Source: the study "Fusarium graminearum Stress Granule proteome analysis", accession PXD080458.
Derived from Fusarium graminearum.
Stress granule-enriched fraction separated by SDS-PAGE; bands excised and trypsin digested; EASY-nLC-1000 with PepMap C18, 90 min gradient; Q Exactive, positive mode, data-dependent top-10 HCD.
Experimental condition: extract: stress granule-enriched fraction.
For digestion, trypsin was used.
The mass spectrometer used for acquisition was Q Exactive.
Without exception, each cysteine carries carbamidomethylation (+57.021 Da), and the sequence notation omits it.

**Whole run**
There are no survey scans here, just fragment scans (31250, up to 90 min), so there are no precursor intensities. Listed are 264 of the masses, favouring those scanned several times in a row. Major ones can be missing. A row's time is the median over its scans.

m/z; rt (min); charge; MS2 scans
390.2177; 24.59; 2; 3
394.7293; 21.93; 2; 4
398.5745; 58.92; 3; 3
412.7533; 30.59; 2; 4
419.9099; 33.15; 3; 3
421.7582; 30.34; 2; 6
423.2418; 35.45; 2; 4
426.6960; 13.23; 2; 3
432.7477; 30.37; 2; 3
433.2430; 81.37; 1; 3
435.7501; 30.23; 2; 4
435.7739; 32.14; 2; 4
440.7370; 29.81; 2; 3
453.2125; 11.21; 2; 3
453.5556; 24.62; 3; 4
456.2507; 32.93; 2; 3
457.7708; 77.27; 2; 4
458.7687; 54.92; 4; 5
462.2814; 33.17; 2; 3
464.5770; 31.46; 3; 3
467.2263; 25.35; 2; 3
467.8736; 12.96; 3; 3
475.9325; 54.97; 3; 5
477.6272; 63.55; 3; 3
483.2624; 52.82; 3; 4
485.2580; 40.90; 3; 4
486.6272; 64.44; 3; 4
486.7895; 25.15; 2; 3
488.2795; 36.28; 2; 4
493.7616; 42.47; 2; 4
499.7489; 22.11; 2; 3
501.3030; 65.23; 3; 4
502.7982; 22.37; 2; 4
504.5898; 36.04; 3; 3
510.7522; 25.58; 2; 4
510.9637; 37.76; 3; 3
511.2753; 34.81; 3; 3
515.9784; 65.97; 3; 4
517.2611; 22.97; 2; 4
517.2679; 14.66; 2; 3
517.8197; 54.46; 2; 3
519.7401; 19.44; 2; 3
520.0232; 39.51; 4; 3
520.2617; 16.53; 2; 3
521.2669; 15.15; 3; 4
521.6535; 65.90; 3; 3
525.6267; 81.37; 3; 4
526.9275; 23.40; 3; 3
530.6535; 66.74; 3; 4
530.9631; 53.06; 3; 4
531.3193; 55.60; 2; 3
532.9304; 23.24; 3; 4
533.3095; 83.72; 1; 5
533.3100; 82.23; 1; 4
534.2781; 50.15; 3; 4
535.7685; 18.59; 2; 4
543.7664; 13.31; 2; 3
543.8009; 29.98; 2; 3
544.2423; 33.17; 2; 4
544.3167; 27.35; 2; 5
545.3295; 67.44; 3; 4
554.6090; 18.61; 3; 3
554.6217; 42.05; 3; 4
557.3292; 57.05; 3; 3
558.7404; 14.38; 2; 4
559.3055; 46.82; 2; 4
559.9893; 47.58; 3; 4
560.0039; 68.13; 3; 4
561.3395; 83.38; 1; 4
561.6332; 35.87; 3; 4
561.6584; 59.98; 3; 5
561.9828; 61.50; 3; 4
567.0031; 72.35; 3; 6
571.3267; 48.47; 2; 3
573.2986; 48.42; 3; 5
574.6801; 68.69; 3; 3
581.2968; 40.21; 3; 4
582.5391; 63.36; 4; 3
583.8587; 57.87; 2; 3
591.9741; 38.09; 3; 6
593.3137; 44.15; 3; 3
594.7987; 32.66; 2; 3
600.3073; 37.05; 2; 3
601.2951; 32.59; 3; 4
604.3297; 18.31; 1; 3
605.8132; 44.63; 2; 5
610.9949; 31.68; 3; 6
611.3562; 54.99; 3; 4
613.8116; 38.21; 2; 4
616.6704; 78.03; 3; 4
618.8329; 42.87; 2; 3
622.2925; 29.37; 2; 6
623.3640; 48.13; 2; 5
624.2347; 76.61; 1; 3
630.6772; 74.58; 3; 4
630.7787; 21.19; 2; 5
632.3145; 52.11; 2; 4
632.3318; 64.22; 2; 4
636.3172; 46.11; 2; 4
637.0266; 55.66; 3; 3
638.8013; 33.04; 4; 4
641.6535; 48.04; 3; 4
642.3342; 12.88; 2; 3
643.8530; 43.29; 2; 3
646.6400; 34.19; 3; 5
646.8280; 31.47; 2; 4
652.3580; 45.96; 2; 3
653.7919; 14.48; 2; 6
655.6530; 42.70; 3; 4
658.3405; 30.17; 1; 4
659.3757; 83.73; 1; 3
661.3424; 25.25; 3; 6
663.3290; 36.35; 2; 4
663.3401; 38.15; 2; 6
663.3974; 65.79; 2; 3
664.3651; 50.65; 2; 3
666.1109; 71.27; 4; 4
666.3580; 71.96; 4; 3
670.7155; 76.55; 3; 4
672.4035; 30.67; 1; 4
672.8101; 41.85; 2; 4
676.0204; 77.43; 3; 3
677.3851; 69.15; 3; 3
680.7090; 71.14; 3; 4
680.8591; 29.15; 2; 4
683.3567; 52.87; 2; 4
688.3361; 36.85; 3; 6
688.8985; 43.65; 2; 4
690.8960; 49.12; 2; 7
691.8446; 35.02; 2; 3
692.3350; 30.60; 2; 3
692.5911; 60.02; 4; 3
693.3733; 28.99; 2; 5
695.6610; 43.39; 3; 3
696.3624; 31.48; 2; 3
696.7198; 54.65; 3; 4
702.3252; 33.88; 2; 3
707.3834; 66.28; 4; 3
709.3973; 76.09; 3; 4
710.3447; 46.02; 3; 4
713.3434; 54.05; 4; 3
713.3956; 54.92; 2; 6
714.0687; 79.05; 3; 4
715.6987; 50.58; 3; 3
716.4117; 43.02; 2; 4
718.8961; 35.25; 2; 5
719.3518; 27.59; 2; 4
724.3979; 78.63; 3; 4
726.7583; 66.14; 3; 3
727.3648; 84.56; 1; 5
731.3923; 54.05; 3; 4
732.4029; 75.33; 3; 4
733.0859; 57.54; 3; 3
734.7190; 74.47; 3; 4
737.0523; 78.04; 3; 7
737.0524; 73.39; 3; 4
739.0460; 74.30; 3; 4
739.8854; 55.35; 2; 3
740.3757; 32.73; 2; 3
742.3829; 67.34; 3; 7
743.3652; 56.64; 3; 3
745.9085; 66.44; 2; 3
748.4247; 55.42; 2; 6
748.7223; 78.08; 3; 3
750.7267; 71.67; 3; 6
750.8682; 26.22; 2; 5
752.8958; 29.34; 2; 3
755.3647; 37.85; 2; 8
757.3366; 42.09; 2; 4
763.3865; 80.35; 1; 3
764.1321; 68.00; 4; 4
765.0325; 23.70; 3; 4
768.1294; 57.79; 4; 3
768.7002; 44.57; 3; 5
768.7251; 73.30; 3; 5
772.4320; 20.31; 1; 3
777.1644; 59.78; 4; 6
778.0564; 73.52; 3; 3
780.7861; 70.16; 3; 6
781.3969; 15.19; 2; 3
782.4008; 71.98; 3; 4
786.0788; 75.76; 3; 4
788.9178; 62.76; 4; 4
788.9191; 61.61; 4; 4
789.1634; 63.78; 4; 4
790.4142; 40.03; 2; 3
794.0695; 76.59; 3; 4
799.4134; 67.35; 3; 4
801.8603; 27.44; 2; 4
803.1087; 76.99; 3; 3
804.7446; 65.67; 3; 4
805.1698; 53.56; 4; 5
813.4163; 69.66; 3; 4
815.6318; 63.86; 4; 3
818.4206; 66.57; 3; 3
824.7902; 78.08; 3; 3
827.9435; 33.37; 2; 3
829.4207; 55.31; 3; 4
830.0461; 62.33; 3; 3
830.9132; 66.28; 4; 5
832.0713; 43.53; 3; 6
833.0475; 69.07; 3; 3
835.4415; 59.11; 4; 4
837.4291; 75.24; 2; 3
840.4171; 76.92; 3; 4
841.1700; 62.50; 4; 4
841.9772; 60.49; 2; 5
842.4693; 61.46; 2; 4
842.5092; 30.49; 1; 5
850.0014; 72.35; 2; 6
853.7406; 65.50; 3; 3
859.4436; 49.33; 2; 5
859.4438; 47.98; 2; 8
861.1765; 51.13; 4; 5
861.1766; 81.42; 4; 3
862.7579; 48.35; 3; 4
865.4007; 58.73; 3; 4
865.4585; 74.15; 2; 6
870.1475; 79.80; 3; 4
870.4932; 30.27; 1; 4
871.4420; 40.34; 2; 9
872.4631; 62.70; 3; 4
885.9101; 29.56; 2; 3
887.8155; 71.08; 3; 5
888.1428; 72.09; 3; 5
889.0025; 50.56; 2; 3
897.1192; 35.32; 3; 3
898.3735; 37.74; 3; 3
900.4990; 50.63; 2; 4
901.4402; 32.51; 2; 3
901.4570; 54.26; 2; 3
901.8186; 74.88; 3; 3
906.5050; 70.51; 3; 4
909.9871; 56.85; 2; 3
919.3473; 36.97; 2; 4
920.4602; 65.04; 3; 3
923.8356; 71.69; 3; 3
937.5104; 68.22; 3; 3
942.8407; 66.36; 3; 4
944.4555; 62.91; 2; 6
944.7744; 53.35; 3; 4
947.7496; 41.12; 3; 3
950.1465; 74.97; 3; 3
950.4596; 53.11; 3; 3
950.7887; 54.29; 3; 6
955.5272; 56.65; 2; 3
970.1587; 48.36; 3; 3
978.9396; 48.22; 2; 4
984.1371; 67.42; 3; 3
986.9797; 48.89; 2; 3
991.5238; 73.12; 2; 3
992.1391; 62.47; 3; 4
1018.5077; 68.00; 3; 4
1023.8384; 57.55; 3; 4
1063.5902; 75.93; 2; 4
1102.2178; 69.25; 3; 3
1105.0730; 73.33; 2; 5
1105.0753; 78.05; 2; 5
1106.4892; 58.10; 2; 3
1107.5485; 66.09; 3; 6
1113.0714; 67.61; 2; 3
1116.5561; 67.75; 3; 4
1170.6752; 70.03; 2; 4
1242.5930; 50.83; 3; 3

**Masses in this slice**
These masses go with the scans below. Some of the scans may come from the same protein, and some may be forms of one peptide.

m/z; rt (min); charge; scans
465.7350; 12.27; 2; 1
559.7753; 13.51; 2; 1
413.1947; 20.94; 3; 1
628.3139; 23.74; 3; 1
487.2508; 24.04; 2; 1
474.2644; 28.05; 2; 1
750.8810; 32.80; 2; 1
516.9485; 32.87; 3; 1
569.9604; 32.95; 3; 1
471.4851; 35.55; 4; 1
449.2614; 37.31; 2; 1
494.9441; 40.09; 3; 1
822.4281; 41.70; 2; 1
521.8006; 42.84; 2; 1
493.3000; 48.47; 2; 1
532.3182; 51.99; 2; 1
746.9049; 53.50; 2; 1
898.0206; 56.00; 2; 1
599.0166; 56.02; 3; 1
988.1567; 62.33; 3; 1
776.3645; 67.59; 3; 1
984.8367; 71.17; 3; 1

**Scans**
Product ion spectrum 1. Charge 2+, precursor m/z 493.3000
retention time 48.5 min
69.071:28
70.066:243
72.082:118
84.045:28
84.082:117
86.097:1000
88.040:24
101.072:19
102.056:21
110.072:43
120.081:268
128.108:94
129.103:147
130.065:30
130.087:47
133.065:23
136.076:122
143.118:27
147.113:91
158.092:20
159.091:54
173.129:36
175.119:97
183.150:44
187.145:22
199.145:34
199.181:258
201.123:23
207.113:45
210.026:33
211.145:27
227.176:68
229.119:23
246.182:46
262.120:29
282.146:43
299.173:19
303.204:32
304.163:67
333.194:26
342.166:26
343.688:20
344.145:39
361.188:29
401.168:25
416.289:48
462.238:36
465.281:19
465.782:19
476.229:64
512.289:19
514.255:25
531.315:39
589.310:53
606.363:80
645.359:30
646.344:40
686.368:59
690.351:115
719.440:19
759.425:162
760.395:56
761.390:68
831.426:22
Labelled peaks: 86.097 = L/I immonium | 199.181 = a2 | 759.425 = y7 | 129.103 = y1-18 | 72.082 = V immonium | 84.082 = K-17 immonium | 147.113 = y1 | 227.176 = b2 | 416.289 = y4 | 130.087 = y1-17 | 246.182 = y2 | 646.344 = y6 | 344.145 = int. LDD | 531.315 = y5 | 303.204 = y3 | 401.168 = int. DDLG | 88.040 = D immonium | 229.119 = int. LD | 201.123 = int. LD-28
First choice: LILDDLGVK (very strong, 99%)

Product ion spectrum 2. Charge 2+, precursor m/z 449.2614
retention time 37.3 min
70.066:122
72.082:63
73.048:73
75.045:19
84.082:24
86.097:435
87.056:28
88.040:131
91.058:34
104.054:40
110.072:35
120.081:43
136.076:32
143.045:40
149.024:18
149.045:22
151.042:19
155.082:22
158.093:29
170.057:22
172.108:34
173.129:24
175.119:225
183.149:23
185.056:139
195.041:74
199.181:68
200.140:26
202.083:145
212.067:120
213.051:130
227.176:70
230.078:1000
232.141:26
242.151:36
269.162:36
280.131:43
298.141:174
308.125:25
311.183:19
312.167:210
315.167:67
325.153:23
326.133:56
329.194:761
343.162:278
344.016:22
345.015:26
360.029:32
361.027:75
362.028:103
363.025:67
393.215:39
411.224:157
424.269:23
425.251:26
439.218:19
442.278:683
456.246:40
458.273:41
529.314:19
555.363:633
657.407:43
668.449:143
Labelled peaks: 230.078 = b2 | 329.194 = y3 | 442.278 = y4 | 555.363 = y5 | 86.097 = L/I immonium | 343.162 = b3 | 175.119 = y1 | 312.167 = y3-17 | 202.083 = a2 | 668.449 = y6 | 88.040 = a1 | 213.051 = b2-17 | 70.066 = P immonium | 212.067 = b2-18 | 227.176 = int. LL | 199.181 = int. LL-28 | 315.167 = a3 | 326.133 = b3-17 | 456.246 = b4 | 158.093 = y1-17 | 87.056 = N immonium | 232.141 = y2 | 425.251 = y4-17 | 424.269 = y4-18 | 325.153 = b3-18 | 155.082 = int. PG | 439.218 = b4-17 | 311.183 = y3-18
First choice: DNLLIPGR (very strong, 99%)

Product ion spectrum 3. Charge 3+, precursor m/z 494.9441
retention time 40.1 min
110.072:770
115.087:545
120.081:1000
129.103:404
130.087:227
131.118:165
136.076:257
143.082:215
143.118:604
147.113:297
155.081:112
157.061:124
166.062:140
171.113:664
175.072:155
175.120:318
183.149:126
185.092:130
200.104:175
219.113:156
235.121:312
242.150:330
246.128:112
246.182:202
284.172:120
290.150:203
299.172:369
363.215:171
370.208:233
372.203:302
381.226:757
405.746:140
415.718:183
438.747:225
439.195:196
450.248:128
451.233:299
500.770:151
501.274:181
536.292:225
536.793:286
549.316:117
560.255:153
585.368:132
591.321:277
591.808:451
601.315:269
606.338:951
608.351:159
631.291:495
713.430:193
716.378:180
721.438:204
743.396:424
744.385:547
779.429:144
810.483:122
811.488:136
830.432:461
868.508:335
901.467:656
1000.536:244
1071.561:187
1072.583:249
Labelled peaks: 120.081 = F immonium | 606.338 = y5 | 110.072 = H immonium | 171.113 = b2 | 901.467 = y8 | 143.118 = a2 | 830.432 = y7 | 591.808 = y11-17^2+ | 743.396 = y6 | 299.172 = int. GLQ | 242.150 = int. LQ | 175.120 = y1 | 372.203 = y6^2+ | 451.233 = y8^2+ | 536.793 = y10^2+ M+1 | 591.321 = y11-18^2+ | 1000.536 = y9 | 370.208 = int. GLQA | 536.292 = y10^2+ | 1071.561 = y10 | 415.718 = y7^2+ | 501.274 = y9^2+ M+1 | 200.104 = int. QA | 500.770 = y9^2+ | 450.248 = y3 | 549.316 = y4
First choice: LGLQAVASHGVQFR (very strong, 99%)
Likely interfering peptide: AADSCLFIQVPHK, 3+, precursor 495.92. Ions: 143.082 = b2 | 147.113 = y1 | 284.172 = y2 | 381.226 = y3 | 608.351 = y5 | 721.438 = y6 | 868.508 = y7

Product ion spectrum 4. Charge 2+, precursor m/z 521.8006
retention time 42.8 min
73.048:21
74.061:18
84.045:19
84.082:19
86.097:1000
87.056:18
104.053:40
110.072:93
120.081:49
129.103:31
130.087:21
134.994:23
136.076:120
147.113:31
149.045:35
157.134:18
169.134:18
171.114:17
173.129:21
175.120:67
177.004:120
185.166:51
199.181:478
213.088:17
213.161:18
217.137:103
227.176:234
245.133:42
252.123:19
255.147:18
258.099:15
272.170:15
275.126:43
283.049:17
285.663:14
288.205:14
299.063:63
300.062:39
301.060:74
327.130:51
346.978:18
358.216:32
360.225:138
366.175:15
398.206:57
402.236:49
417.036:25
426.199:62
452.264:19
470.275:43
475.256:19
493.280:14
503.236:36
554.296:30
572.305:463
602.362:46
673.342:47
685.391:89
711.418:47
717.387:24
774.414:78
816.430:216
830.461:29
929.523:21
Labelled peaks: 86.097 = L/I immonium | 199.181 = a2 | 572.305 = y6 | 227.176 = b2 | 816.430 = y8 | 360.225 = y4 | 217.137 = int. IM-28 | 685.391 = y7 | 426.199 = int. PDGGV | 327.130 = int. PDGG | 245.133 = int. IM | 104.053 = M immonium | 358.216 = b3 | 147.113 = y1 | 129.103 = y1-18 | 554.296 = y6-18 | 929.523 = y9 | 130.087 = y1-17 | 84.082 = K-17 immonium | 475.256 = y5 | 213.088 = int. PD
First choice: LIMIPDGGVK (very strong, 99%)
Likely interfering peptide: HHLDLGLGDSNLLR, 3+, precursor 520.61. Ions: 175.120 = y1 | 275.126 = b2 | 288.205 = y2 | 503.236 = b4 | 602.362 = y5 | 673.342 = b6 | 717.387 = y6 | 774.414 = y7

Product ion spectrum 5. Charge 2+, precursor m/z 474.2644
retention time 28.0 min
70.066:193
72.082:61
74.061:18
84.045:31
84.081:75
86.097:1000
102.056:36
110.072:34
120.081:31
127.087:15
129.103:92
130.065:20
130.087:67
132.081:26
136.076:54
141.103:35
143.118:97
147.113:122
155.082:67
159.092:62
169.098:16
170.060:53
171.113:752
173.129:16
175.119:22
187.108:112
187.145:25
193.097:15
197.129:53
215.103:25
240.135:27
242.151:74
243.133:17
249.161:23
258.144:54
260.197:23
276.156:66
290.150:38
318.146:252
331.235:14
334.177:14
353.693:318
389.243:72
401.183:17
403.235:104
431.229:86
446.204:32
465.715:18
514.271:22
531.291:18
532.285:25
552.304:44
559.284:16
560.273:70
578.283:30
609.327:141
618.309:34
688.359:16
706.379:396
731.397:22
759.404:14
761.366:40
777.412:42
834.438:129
Labelled peaks: 86.097 = L/I immonium | 171.113 = b2 | 706.379 = y6 | 353.693 = y6^2+ | 318.146 = int. PGY | 70.066 = P immonium | 609.327 = y5 | 834.438 = y8 | 147.113 = y1 | 143.118 = a2 | 129.103 = y1-18 | 431.229 = int. PGYI | 84.081 = K-17 immonium | 242.151 = b3 | 389.243 = y3 | 560.273 = int. PGYIE | 155.082 = int. PG | 130.087 = y1-17 | 276.156 = y2 | 258.144 = y2-18 | 136.076 = Y immonium | 552.304 = y4 | 777.412 = y7 | 102.056 = E immonium | 141.103 = int. AP-28 | 84.045 = E-18 immonium | 531.291 = a6 | 243.133 = int. IE | 169.098 = int. AP | 559.284 = b6 | 127.087 = int. PG-28 | 759.404 = y7-18 | 334.177 = int. GYI
First choice: LGAPGYIEK (very strong, 99%)

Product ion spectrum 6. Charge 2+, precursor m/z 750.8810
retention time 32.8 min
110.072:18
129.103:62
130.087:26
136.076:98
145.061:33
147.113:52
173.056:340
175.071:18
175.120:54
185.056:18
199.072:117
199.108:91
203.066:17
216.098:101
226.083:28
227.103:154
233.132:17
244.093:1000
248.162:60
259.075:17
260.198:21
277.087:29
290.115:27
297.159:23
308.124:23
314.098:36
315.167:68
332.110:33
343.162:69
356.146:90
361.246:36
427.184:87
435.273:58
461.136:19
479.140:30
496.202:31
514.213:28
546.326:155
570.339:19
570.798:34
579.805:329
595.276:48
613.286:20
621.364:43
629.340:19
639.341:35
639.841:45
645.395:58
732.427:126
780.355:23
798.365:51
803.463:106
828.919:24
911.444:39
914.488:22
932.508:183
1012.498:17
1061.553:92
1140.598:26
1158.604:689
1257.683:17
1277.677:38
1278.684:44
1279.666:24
Labelled peaks: 244.093 = b3 | 1158.604 = y11 | 173.056 = b2 | 579.805 = y11^2+ | 932.508 = y9 | 546.326 = y5 | 227.103 = int. PE | 732.427 = y7 | 803.463 = y8 | 216.098 = a3 | 1061.553 = y10 | 199.108 = int. PE-28 | 356.146 = int. PEE | 427.184 = int. PEEA | 343.162 = b4 | 315.167 = a4 | 129.103 = y1-18 | 248.162 = y2 | 645.395 = y6 | 147.113 = y1 | 361.246 = y3 | 570.798 = y11-18^2+ | 145.061 = a2 | 514.213 = int. PEEAS | 226.083 = b3-18 | 130.087 = y1-17 | 1140.598 = y11-18 | 613.286 = int. PEEASV | 629.340 = y12^2+ | 1257.683 = y12
First choice: DGAVPEEASVGQITK (very strong, 99%)

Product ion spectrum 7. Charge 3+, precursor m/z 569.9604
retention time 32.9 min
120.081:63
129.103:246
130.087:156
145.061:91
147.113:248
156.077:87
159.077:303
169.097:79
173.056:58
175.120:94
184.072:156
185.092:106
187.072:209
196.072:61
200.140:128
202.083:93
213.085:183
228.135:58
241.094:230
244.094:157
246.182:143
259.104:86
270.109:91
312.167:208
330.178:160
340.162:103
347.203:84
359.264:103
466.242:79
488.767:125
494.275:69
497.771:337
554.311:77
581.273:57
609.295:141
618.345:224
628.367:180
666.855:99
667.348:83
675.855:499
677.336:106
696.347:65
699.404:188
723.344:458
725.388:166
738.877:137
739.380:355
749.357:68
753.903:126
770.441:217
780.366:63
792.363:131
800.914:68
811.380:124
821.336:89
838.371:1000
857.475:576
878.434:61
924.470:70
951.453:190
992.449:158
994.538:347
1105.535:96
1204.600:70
Labelled peaks: 857.475 = y9 | 675.855 = y14^2+ | 994.538 = y10 | 497.771 = y10^2+ | 159.077 = int. SA | 147.113 = y1 | 129.103 = y1-18 | 241.094 = b4-18 | 618.345 = y13^2+ | 770.441 = y8 | 699.404 = y7 | 628.367 = y6 | 725.388 = y15^2+ | 244.094 = int. DGA | 184.072 = b3-18 | 130.087 = y1-17 | 246.182 = y2 | 753.903 = y16^2+ | 488.767 = y10-18^2+ | 359.264 = y3 | 340.162 = b5-18 | 666.855 = y14-18^2+ | 202.083 = b3 | 270.109 = int. GPD | 145.061 = int. GS | 259.104 = b4 | 667.348 = y14-17^2+ | 554.311 = y11^2+ | 173.056 = int. DG
First choice: GGSGVDGAIHSAAGPDLVK (very strong, 99%)

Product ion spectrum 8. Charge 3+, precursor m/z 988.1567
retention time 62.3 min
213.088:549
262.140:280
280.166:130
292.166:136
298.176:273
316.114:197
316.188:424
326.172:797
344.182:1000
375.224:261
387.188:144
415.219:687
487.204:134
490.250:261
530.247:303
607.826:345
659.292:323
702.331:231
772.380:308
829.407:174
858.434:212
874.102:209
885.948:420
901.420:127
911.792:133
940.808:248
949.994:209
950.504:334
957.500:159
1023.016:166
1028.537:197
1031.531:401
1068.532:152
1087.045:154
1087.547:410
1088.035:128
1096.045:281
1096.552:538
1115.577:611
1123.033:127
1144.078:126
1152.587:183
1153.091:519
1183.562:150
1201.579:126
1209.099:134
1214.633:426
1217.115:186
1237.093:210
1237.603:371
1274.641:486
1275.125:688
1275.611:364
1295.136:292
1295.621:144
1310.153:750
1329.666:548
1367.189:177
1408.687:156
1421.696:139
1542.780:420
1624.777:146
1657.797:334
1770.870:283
Labelled peaks: 344.182 = b3 | 326.172 = b3-18 | 1310.153 = y23^2+ | 415.219 = b4 | 1115.577 = y10 | 213.088 = b2-18 | 1329.666 = y12 | 1096.552 = y19^2+ M+1 | 1274.641 = y22^2+ | 1214.633 = y11 | 316.188 = a3 | 1542.780 = y14 | 885.948 = y16^2+ | 1087.547 = y19-17^2+ | 1031.531 = y18^2+ | 1237.603 = b22^2+ M+1 | 607.826 = y11^2+ | 1657.797 = y15 | 950.504 = y17^2+ M+1 | 659.292 = b6 | 772.380 = b7 | 530.247 = b5 | 1770.870 = y16 | 1096.045 = y19^2+ | 262.140 = y2 | 375.224 = y3 | 490.250 = y4 | 702.331 = y6 | 858.434 = y7 | 1237.093 = b22^2+ | 949.994 = y17^2+ | 316.114 = int. ADE | 1028.537 = y9 | 1217.115 = y21^2+ | 1152.587 = y20^2+ | 829.407 = y15^2+ | 1023.016 = y18-17^2+ | 957.500 = y8 | 1408.687 = b25^2+ | 1087.045 = y19-18^2+ | 387.188 = int. SIAD | 292.166 = int. YK | 487.204 = int. DEIE | 901.420 = b8 | 1144.078 = y20-17^2+
First choice: [+42.0106]-TSIADEIEYKLDNVDVSAVRPDDIDK (very strong, 99%)

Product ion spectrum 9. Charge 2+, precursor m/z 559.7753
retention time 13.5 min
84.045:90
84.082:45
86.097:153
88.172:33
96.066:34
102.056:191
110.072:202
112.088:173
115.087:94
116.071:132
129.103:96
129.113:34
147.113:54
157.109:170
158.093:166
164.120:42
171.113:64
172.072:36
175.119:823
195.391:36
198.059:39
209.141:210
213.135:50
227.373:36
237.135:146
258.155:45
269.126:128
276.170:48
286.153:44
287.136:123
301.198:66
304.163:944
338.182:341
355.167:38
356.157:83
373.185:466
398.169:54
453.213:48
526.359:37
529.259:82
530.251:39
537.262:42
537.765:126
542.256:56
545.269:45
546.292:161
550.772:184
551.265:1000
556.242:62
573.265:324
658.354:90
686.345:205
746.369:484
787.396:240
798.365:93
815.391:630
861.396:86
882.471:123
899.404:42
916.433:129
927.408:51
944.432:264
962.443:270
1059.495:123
Labelled peaks: 551.265 = p-17^2+ | 304.163 = y2 | 175.119 = y1 | 815.391 = b7 | 746.369 = y6 | 373.185 = b3 | 573.265 = b5 | 962.443 = y8 | 944.432 = b8 | 787.396 = a7 | 686.345 = b6 | 102.056 = E immonium | 550.772 = p-18^2+ | 112.088 = R-17 immonium | 157.109 = y1-18 | 158.093 = y1-17 | 546.292 = y4 | 86.097 = L/I immonium | 916.433 = a8 | 287.136 = b5^2+ | 798.365 = b7-17 | 84.045 = E-18 immonium | 658.354 = a6 | 861.396 = y7 | 356.157 = b3-17 | 529.259 = y4-17 | 556.242 = b5-17 | 927.408 = b8-17 | 258.155 = b2 | 545.269 = a5 | 286.153 = y2-18 | 129.113 = a1
First choice: RTDAELEER (very strong, 99%)

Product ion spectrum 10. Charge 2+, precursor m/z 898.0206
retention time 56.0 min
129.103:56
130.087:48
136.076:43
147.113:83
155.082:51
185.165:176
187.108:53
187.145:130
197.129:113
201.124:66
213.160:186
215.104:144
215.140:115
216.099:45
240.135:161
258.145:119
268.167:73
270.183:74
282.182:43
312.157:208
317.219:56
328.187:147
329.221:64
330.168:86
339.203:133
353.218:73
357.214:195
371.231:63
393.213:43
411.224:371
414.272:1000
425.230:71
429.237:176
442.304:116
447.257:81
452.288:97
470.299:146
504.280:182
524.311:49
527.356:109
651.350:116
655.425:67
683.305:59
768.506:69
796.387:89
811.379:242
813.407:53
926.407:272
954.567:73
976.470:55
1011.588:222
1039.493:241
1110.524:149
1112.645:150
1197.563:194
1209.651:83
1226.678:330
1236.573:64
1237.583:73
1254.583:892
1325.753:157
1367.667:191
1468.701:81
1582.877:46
Labelled peaks: 414.272 = y4 | 1226.678 = y12 | 1011.588 = y10 | 357.214 = b4 | 213.160 = b2 | 185.165 = a2 | 240.135 = int. LGS-18 | 1325.753 = y13 | 1112.645 = y11 | 470.299 = b5 | 339.203 = b4-18 | 258.145 = int. LGS | 442.304 = a5 | 527.356 = y5 | 452.288 = b5-18 | 1209.651 = y12-17 | 147.113 = y1 | 270.183 = b3 | 268.167 = int. IPG | 954.567 = y9 | 768.506 = y7 | 329.221 = a4 | 371.231 = int. LGSL | 129.103 = y1-18 | 317.219 = y3 | 130.087 = y1-17 | 1582.877 = y16 | 216.099 = int. TGG
First choice: VLGSLVNTGGEIQIPGIK (very strong, 99%)
Likely interfering peptide: VDLTIGSALDCFGGSGVK, 2+, precursor 898.45. Ions: 215.104 = b2 | 328.187 = b3 | 429.237 = b4 | 447.257 = y5 | 504.280 = y6 | 651.350 = y7 | 811.379 = y8 | 926.407 = y9 | 1039.493 = y10 | 1110.524 = y11 | 1197.563 = y12 | 1254.583 = y13 | 1367.667 = y14

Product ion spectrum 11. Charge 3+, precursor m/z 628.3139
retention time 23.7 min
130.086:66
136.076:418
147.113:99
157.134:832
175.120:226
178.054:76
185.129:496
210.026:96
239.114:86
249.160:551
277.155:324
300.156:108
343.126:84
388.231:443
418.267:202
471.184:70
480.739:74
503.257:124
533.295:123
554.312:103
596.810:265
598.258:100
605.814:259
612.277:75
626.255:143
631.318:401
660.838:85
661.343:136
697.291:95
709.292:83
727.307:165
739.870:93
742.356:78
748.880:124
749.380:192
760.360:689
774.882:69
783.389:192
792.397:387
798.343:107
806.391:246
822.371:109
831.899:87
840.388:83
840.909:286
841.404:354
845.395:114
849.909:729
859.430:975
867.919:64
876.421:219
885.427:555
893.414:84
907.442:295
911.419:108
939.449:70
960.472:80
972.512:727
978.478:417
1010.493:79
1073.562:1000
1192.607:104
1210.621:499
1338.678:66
Labelled peaks: 1073.562 = y9 | 859.430 = y7 | 157.134 = a2 | 849.909 = y15^2+ | 972.512 = y8 | 760.360 = y6 | 885.427 = y16^2+ | 1210.621 = y10 | 185.129 = b2 | 388.231 = y3 | 631.318 = y5 | 792.397 = y14^2+ | 841.404 = y15-18^2+ M+1 | 840.909 = y15-18^2+ | 596.810 = y10-18^2+ | 605.814 = y10^2+ | 175.120 = y1 | 876.421 = y16-18^2+ | 749.380 = y13^2+ M+1 | 783.389 = y14-18^2+ | 661.343 = y11-18^2+ M+1 | 503.257 = y4 | 748.880 = y13^2+ | 911.419 = b9 | 300.156 = b3 | 1192.607 = y10-18 | 739.870 = y13-18^2+ | 239.114 = int. HT | 660.838 = y11-18^2+ | 893.414 = b9-18 | 742.356 = y6-18 | 1338.678 = y11
First choice: LADSGTQHTIVEQDNVR (very strong, 99%)
Likely interfering peptide: LYATGSEDGTIK, 2+, precursor 627.81. Ions: 147.113 = y1 | 277.155 = b2 | 418.267 = y4 | 533.295 = y5 | 806.391 = y8 | 907.442 = y9 | 978.478 = y10

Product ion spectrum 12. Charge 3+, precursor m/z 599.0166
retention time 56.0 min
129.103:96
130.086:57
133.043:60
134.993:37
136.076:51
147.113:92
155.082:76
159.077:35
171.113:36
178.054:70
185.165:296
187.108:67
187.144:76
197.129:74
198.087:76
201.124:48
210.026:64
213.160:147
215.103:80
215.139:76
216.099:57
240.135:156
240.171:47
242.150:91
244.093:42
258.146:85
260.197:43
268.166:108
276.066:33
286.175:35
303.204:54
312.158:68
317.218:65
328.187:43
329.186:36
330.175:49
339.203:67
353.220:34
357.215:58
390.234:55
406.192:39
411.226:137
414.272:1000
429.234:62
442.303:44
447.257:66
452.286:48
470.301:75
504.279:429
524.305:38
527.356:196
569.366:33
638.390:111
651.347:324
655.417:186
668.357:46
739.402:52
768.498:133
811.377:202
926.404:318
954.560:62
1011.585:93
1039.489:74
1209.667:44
The same neutral mass as scan 10, in a different charge state and at about the same time. The peaks in common include that scan's b5, y1, y3, y4, y5, y7, y9 and y10.
Labelled peaks: 414.272 = y4 | 185.165 = a2 | 527.356 = y5 | 655.417 = y6 | 240.135 = int. LGS-18 | 213.160 = b2 | 768.498 = y7 | 638.390 = y6-17 | 268.166 = int. IPG | 129.103 = y1-18 | 1011.585 = y10 | 147.113 = y1 | 242.150 = int. IQ | 258.146 = int. LGS | 155.082 = int. PG | 198.087 = int. NT-18 | 470.301 = b5 | 339.203 = b4-18 | 317.218 = y3 | 954.560 = y9 | 357.215 = b4 | 216.099 = int. NT | 130.086 = y1-17 | 452.286 = b5-18 | 201.124 = int. SL | 442.303 = a5 | 260.197 = y2 | 244.093 = int. GGE | 171.113 = int. LG | 159.077 = int. TG | 569.366 = b6
First choice: VLGSLVNTGGEIQIPGIK (very strong, 99%)

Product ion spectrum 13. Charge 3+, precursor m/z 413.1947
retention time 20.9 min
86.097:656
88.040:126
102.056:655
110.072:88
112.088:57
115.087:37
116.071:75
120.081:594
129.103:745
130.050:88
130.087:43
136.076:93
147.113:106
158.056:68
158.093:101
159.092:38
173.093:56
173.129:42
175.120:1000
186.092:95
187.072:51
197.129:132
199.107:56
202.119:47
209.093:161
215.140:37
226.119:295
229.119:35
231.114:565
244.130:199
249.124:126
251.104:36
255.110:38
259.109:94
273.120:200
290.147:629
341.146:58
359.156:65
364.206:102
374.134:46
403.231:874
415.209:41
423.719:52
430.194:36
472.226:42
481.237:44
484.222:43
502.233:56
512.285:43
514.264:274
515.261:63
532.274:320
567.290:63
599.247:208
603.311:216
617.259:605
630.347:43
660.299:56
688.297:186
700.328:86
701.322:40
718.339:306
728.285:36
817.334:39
Labelled peaks: 175.120 = y1 | 403.231 = y3 | 86.097 = L/I immonium | 102.056 = a1 | 290.147 = y2 | 617.259 = b5-18 | 120.081 = F immonium | 532.274 = y4 | 718.339 = y6 | 514.264 = y4-18 | 603.311 = y5 | 273.120 = y2-17 | 244.130 = int. DK | 688.297 = b6-18 | 88.040 = D immonium | 249.124 = a2 | 158.093 = y1-17 | 259.109 = b2-18 | 700.328 = y6-18 | 359.156 = int. DKD | 112.088 = R-17 immonium | 502.233 = b4-18 | 423.719 = y7^2+ | 187.072 = int. DA | 202.119 = y3^2+ | 374.134 = b3-18 | 481.237 = y8^2+ | 472.226 = y8-18^2+ | 415.209 = y7-17^2+ | 817.334 = b7-18 | 430.194 = int. DKDA | 229.119 = int. ID
First choice: EFDKDAEIDR (very strong, 99%)

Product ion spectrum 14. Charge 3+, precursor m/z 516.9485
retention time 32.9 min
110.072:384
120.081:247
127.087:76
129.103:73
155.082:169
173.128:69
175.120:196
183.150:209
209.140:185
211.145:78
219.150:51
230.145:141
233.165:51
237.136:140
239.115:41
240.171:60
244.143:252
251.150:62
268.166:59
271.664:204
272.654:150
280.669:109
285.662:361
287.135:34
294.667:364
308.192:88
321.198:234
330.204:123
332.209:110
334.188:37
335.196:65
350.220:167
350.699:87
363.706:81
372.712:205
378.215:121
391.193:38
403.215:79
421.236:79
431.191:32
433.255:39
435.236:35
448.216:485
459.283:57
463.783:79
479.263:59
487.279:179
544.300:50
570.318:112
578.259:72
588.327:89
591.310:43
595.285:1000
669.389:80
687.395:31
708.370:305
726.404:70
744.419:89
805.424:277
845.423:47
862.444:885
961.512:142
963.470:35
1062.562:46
Labelled peaks: 595.285 = y5 | 862.444 = y8 | 448.216 = y4 | 110.072 = H immonium | 294.667 = b5^2+ | 285.662 = b5-18^2+ | 708.370 = y6 | 805.424 = y7 | 244.143 = b4^2+ | 120.081 = F immonium | 183.150 = int. PI-28 | 372.712 = b7^2+ | 175.120 = y1 | 209.140 = a2 | 487.279 = b4 | 155.082 = int. GP | 350.220 = b3 | 961.512 = y9 | 237.136 = b2 | 570.318 = b5-18 | 332.209 = b3-18 | 588.327 = b5 | 744.419 = b7 | 363.706 = b7-18^2+ | 669.389 = b6-18 | 403.215 = y7^2+ | 421.236 = b8^2+ | 211.145 = int. PI | 127.087 = int. GP-28 | 578.259 = y5-17 | 726.404 = b7-18 | 335.196 = b6-18^2+ | 251.150 = int. IH | 268.166 = int. GPI | 459.283 = a4 | 845.423 = y8-17 | 1062.562 = y10 | 591.310 = y11-18^2+ | 239.115 = int. HT | 391.193 = y3 | 287.135 = y2-17 | 431.191 = y4-17 | 687.395 = b6
First choice: HVIHTVGPIFGSER (very strong, 99%)

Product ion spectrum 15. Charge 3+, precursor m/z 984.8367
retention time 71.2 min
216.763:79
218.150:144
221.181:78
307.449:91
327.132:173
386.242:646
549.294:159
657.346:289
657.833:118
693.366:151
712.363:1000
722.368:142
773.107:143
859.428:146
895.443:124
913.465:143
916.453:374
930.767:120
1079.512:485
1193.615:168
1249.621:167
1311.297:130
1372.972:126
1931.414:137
Labelled peaks: 712.363 = y7 | 386.242 = y4 | 1079.512 = y10 | 916.453 = y9 | 327.132 = int. PND | 1249.621 = y12 | 859.428 = y8 | 218.150 = y2 | 913.465 = b9
First choice: LAVENGVETIAFSAISTGIYGFPNDPAAK (strong, 90%)

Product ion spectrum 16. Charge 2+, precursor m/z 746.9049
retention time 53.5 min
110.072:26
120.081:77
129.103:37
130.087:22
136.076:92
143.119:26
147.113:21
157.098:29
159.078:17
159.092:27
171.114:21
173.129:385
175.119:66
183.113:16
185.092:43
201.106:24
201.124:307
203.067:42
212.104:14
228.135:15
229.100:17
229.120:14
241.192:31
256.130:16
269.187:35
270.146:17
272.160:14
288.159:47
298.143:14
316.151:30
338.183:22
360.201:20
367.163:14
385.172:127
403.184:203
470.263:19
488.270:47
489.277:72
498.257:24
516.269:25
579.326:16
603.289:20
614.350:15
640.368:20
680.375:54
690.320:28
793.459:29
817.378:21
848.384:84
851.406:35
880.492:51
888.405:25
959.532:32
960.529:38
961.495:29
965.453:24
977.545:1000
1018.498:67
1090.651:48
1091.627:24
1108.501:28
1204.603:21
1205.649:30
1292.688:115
Labelled peaks: 977.545 = y8 | 173.129 = a2 | 201.124 = b2 | 403.184 = b4 | 385.172 = b4-18 | 1292.688 = y11 | 136.076 = Y immonium | 489.277 = y8^2+ | 175.119 = y1 | 680.375 = y5 | 880.492 = y7 | 288.159 = b3 | 488.270 = a5 | 185.092 = int. PS | 203.067 = int. SD | 960.529 = y8-18 M+1 | 959.532 = y8-18 | 1205.649 = y10 | 316.151 = int. ISD | 793.459 = y6 | 157.098 = int. PS-28 | 516.269 = b5 | 498.257 = b5-18 | 338.183 = y2 | 640.368 = int. PSLTQL | 270.146 = b3-18 | 183.113 = b2-18 | 579.326 = y4 | 229.120 = int. DI | 298.143 = int. ISD-18
First choice: SISDIPSLTQLYR (very strong, 99%)

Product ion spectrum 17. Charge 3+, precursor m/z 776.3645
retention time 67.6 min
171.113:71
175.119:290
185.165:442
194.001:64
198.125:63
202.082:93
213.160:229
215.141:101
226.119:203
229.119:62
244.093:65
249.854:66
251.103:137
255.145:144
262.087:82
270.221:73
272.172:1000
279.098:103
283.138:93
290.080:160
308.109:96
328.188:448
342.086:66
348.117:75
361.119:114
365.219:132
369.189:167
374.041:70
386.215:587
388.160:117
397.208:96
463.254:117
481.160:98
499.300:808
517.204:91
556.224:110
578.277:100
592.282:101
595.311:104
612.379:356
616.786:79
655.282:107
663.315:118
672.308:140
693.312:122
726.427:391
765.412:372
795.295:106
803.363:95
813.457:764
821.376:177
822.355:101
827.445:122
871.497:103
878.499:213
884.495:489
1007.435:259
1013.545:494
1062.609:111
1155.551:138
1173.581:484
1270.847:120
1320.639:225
Labelled peaks: 272.172 = y2 | 499.300 = y4 | 813.457 = y7 | 386.215 = y3 | 1013.545 = y9 | 884.495 = y8 | 1173.581 = y10 | 328.188 = b3 | 185.165 = a2 | 726.427 = y6 | 612.379 = y5 | 175.119 = y1 | 1007.435 = b8 | 213.160 = b2 | 1320.639 = y11 | 821.376 = b7 | 369.189 = y3-17 | 290.080 = int. CE | 255.145 = y2-17 | 1155.551 = y10-18 | 251.103 = int. YS | 693.312 = b6 | 361.119 = int. CEA | 279.098 = int. DY | 578.277 = b5 | 481.160 = int. DYSD | 308.109 = int. FC | 803.363 = b7-18 | 202.082 = int. SN | 517.204 = int. SDQW | 262.087 = int. CE-28 | 244.093 = int. DQ | 229.119 = int. LD
First choice: VLDYSDQWFCEASNLLNPR (very strong, 99%)

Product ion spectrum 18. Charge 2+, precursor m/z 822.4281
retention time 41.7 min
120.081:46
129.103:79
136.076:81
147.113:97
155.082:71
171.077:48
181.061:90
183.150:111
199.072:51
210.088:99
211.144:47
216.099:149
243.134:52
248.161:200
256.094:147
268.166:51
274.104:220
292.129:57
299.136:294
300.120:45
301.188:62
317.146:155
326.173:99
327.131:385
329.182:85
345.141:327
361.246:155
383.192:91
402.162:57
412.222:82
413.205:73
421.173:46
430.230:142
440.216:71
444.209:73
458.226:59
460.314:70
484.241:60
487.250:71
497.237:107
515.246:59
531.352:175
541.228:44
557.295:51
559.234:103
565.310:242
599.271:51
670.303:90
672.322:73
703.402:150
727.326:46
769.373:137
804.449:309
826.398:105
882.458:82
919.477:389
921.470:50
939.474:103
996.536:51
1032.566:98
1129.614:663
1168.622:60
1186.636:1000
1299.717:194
Labelled peaks: 1186.636 = y12 | 1129.614 = y11 | 919.477 = y9 | 327.131 = b4-18 | 345.141 = b4 | 804.449 = y8 | 565.310 = y11^2+ | 274.104 = b3 | 248.161 = y2 | 1299.717 = y13 | 531.352 = y5 | 317.146 = a4 | 361.246 = y3 | 703.402 = y7 | 216.099 = int. SGA | 256.094 = b3-18 | 430.230 = a5 | 183.150 = int. PI-28 | 497.237 = b6-18 | 326.173 = int. PID | 1032.566 = y10 | 147.113 = y1 | 383.192 = int. GPID | 329.182 = int. SGAL | 129.103 = y1-18 | 487.250 = a6 | 155.082 = int. GP | 440.216 = b5-18 | 460.314 = y4 | 484.241 = int. PIDTG | 1168.622 = y12-18 | 515.246 = b6 | 458.226 = b5 | 599.271 = int. PIDTGD | 199.072 = b2-18 | 268.166 = int. LGP | 211.144 = int. PI
First choice: ESGALGPIDTGDAVITK (very strong, 99%)

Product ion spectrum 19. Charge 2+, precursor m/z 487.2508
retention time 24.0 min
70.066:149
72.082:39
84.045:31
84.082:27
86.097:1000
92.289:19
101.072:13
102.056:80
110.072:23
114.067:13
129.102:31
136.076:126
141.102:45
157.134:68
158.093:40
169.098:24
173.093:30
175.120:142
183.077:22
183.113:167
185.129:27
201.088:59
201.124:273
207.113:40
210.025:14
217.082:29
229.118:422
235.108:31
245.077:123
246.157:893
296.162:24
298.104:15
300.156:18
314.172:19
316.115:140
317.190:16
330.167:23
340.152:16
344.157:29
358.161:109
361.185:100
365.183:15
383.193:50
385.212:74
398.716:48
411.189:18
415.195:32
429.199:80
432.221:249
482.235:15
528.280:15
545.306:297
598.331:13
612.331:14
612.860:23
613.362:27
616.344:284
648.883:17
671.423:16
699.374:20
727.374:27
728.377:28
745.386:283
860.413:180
Labelled peaks: 86.097 = L/I immonium | 246.157 = y2 | 229.118 = b2 | 545.306 = y5 | 616.344 = y6 | 745.386 = y7 | 201.124 = a2 | 432.221 = y4 | 860.413 = y8 | 175.120 = y1 | 316.115 = int. DEA | 245.077 = int. DE | 358.161 = b3 | 361.185 = y3 | 429.199 = b4 | 102.056 = E immonium | 385.212 = int. EAIA | 157.134 = int. AI-28 | 201.088 = int. EA | 158.093 = y1-17 | 415.195 = y4-17 | 84.045 = E-18 immonium | 173.093 = int. EA-28 | 344.157 = y3-17 | 217.082 = int. DE-28 | 185.129 = int. AI | 727.374 = y7-18 | 296.162 = int. EAI-18 | 330.167 = a3 | 183.077 = int. EA-18 | 314.172 = int. EAI | 300.156 = int. IAD | 411.189 = b4-18 | 340.152 = b3-18 | 298.104 = int. DEA-18 | 528.280 = y5-17 | 598.331 = y6-18
First choice: LDEAIADAR (very strong, 99%)

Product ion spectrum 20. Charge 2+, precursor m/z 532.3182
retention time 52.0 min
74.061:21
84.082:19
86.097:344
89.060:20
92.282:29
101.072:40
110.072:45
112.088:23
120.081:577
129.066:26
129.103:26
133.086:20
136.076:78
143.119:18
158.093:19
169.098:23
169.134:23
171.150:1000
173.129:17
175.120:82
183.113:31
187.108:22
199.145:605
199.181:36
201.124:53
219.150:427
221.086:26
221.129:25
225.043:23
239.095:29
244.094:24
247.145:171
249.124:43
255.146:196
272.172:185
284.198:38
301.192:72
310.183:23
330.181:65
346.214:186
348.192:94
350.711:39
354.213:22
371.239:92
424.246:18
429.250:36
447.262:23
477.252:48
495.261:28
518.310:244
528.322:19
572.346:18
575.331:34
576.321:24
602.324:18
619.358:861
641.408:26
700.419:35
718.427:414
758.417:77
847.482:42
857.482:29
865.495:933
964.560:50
Labelled peaks: 171.150 = a2 | 865.495 = y7 | 619.358 = y5 | 199.145 = b2 | 120.081 = F immonium | 219.150 = int. VF-28 | 718.427 = y6 | 518.310 = y4 | 255.146 = y2-17 | 346.214 = b3 | 272.172 = y2 | 247.145 = int. VF | 348.192 = int. FVT | 371.239 = y3 | 175.120 = y1 | 330.181 = int. FVT-18 | 201.124 = int. VT | 964.560 = y8 | 249.124 = int. TF | 847.482 = y7-18 | 350.711 = y6-18^2+ | 700.419 = y6-18 | 183.113 = int. VT-18 | 495.261 = int. FVTF | 221.129 = int. TF-28 | 447.262 = int. VFVT | 112.088 = R-17 immonium | 310.183 = y5^2+ | 354.213 = y3-17 | 74.061 = T immonium | 158.093 = y1-17 | 528.322 = b5-18 | 424.246 = y7-18^2+ | 173.129 = int. VT-28
First choice: VVFVTFVPR (very strong, 99%)

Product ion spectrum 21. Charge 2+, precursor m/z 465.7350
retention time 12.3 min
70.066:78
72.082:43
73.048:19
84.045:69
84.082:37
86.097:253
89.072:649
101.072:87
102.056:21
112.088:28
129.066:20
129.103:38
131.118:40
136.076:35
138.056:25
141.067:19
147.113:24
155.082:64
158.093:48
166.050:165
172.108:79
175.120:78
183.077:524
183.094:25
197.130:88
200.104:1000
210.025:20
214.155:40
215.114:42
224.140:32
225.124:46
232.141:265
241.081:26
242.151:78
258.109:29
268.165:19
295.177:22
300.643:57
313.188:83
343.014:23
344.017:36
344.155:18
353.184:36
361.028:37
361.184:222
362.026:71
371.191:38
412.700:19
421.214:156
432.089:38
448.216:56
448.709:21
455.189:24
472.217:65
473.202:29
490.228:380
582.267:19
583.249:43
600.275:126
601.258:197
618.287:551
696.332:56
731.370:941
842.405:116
Labelled peaks: 200.104 = b2 | 731.370 = y6 | 618.287 = y5 | 183.077 = b2-17 | 490.228 = y4 | 232.141 = y2 | 86.097 = L/I immonium | 361.184 = y3 | 601.258 = y5-17 | 421.214 = y7-18^2+ | 600.275 = y5-18 | 842.405 = y7-17 | 101.072 = Q immonium | 313.188 = b3 | 172.108 = a2 | 175.120 = y1 | 242.151 = int. QL | 84.045 = E-18 immonium | 472.217 = y4-18 | 300.643 = y5-18^2+ | 158.093 = y1-17 | 215.114 = y2-17 | 214.155 = int. QL-28 | 371.191 = int. LQE | 353.184 = int. LQE-18 | 473.202 = y4-17 | 258.109 = int. QE | 112.088 = R-17 immonium | 295.177 = b3-18 | 102.056 = E immonium | 344.155 = y3-17
First choice: AQLQEEGR (very strong, 99%)

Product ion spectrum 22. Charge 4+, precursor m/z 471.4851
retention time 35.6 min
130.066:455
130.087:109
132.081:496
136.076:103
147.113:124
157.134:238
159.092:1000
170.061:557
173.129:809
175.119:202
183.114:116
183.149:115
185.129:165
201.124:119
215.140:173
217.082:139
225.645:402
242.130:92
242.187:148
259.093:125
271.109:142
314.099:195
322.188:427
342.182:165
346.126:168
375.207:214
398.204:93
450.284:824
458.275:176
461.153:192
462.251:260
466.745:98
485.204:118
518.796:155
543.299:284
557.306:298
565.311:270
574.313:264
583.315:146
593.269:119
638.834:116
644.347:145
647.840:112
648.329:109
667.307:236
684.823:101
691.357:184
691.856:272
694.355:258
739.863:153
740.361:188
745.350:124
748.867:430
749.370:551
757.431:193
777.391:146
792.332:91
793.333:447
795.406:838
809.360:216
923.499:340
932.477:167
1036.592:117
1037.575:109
Labelled peaks: 159.092 = W immonium | 795.406 = y6 | 450.284 = y3 | 173.129 = int. TV-28 | 749.370 = y12^2+ M+1 | 748.867 = y12^2+ | 225.645 = y3^2+ | 923.499 = y7 | 691.856 = y11^2+ M+1 | 565.311 = y4 | 574.313 = y9-18^2+ | 462.251 = y7^2+ | 694.355 = y5 | 461.153 = int. DSEE | 740.361 = y12-17^2+ | 691.357 = y11^2+ | 346.126 = int. SEE | 518.796 = y8^2+ | 739.863 = y12-18^2+ | 242.187 = int. LK | 583.315 = y9^2+ | 777.391 = y6-18 | 217.082 = int. SE | 259.093 = int. EE | 147.113 = y1 | 201.124 = int. TV | 1036.592 = y8 | 183.114 = int. TV-18 | 638.834 = y10-18^2+ | 647.840 = y10^2+ | 130.087 = y1-17 | 398.204 = y6^2+
First choice: WTVDSEELKTEDFRK (very strong, 99%)

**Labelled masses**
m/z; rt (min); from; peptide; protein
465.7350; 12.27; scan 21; AQLQEEGR; J domain-containing protein (A0A2H3FH88)
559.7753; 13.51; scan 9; RTDAELEER; J domain-containing protein (A0A2H3FH88)
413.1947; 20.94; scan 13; EFDKDAEIDR; J domain-containing protein (A0A2H3FH88)
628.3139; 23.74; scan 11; LADSGTQHTIVEQDNVR; Coatomer subunit delta (I1RN70)
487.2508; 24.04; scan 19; LDEAIADAR; J domain-containing protein (A0A2H3FH88)
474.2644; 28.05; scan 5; LGAPGYIEK; allantoicase (I1S7M8)
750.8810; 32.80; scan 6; DGAVPEEASVGQITK; AB hydrolase-1 domain-containing protein (A0A4E9E3R3)
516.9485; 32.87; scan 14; HVIHTVGPIFGSER; Macro domain-containing protein (A0A4E9E5L4)
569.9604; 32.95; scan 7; GGSGVDGAIHSAAGPDLVK; Macro domain-containing protein (A0A4E9E5L4)
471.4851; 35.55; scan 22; WTVDSEELKTEDFRK; J domain-containing protein (A0A2H3FH88)
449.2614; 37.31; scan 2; DNLLIPGR; allantoicase (I1S7M8)
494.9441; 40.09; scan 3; LGLQAVASHGVQFR; Coatomer subunit delta (I1RN70)
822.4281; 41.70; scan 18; ESGALGPIDTGDAVITK; Macro domain-containing protein (A0A4E9E5L4)
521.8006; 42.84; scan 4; LIMIPDGGVK; allantoicase (I1S7M8)
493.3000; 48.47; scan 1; LILDDLGVK; AB hydrolase-1 domain-containing protein (A0A4E9E3R3)
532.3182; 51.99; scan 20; VVFVTFVPR; Macro domain-containing protein (A0A4E9E5L4)
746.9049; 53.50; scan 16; SISDIPSLTQLYR; Macro domain-containing protein (A0A4E9E5L4)
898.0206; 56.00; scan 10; VLGSLVNTGGEIQIPGIK; Peptidase M20 dimerisation domain-containing protein (A0A4U9EPI4)
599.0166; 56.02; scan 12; VLGSLVNTGGEIQIPGIK; Peptidase M20 dimerisation domain-containing protein (A0A4U9EPI4)
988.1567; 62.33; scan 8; [+42.0106]-TSIADEIEYKLDNVDVSAVRPDDIDK; allantoicase (I1S7M8)
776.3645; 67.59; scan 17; VLDYSDQWFCEASNLLNPR; allantoicase (I1S7M8)
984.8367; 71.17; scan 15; LAVENGVETIAFSAISTGIYGFPNDPAAK; Macro domain-containing protein (A0A4E9E5L4)

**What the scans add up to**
- Scans 1 and 6: 2 peptides of AB hydrolase-1 domain-containing protein (FUG_LOCUS18793, A0A4E9E3R3, Gibberella zeae). These scans cover residues 155-163 and 462-476 of its 491 residues.
- Scans 2, 4, 5, 8 and 17: 5 peptides of allantoicase (FGRAMPH1_01T19243, I1S7M8, Gibberella zeae). These scans cover residues 2-27, 45-63, 231-238, 264-272 and 341-350 of its 360 residues.
- Scans 3 and 11: 2 peptides of Coatomer subunit delta (FGRAMPH1_01T17911, I1RN70, Gibberella zeae). These scans cover residues 39-55 and 333-346 of its 527 residues.
- Scans 7, 14, 15, 16, 18 and 20: 6 peptides of Macro domain-containing protein (FUG_LOCUS416567, A0A4E9E5L4, Gibberella zeae). These scans cover residues 5-17, 69-104, 112-125, 141-169 and 190-198 of its 215 residues.
- Scans 9, 13, 19, 21 and 22: 5 peptides of J domain-containing protein (FUG_LOCUS350227, A0A2H3FH88, Gibberella zeae). These scans cover residues 22-31, 99-107, 116-130, 153-160 and 164-172 of its 214 residues.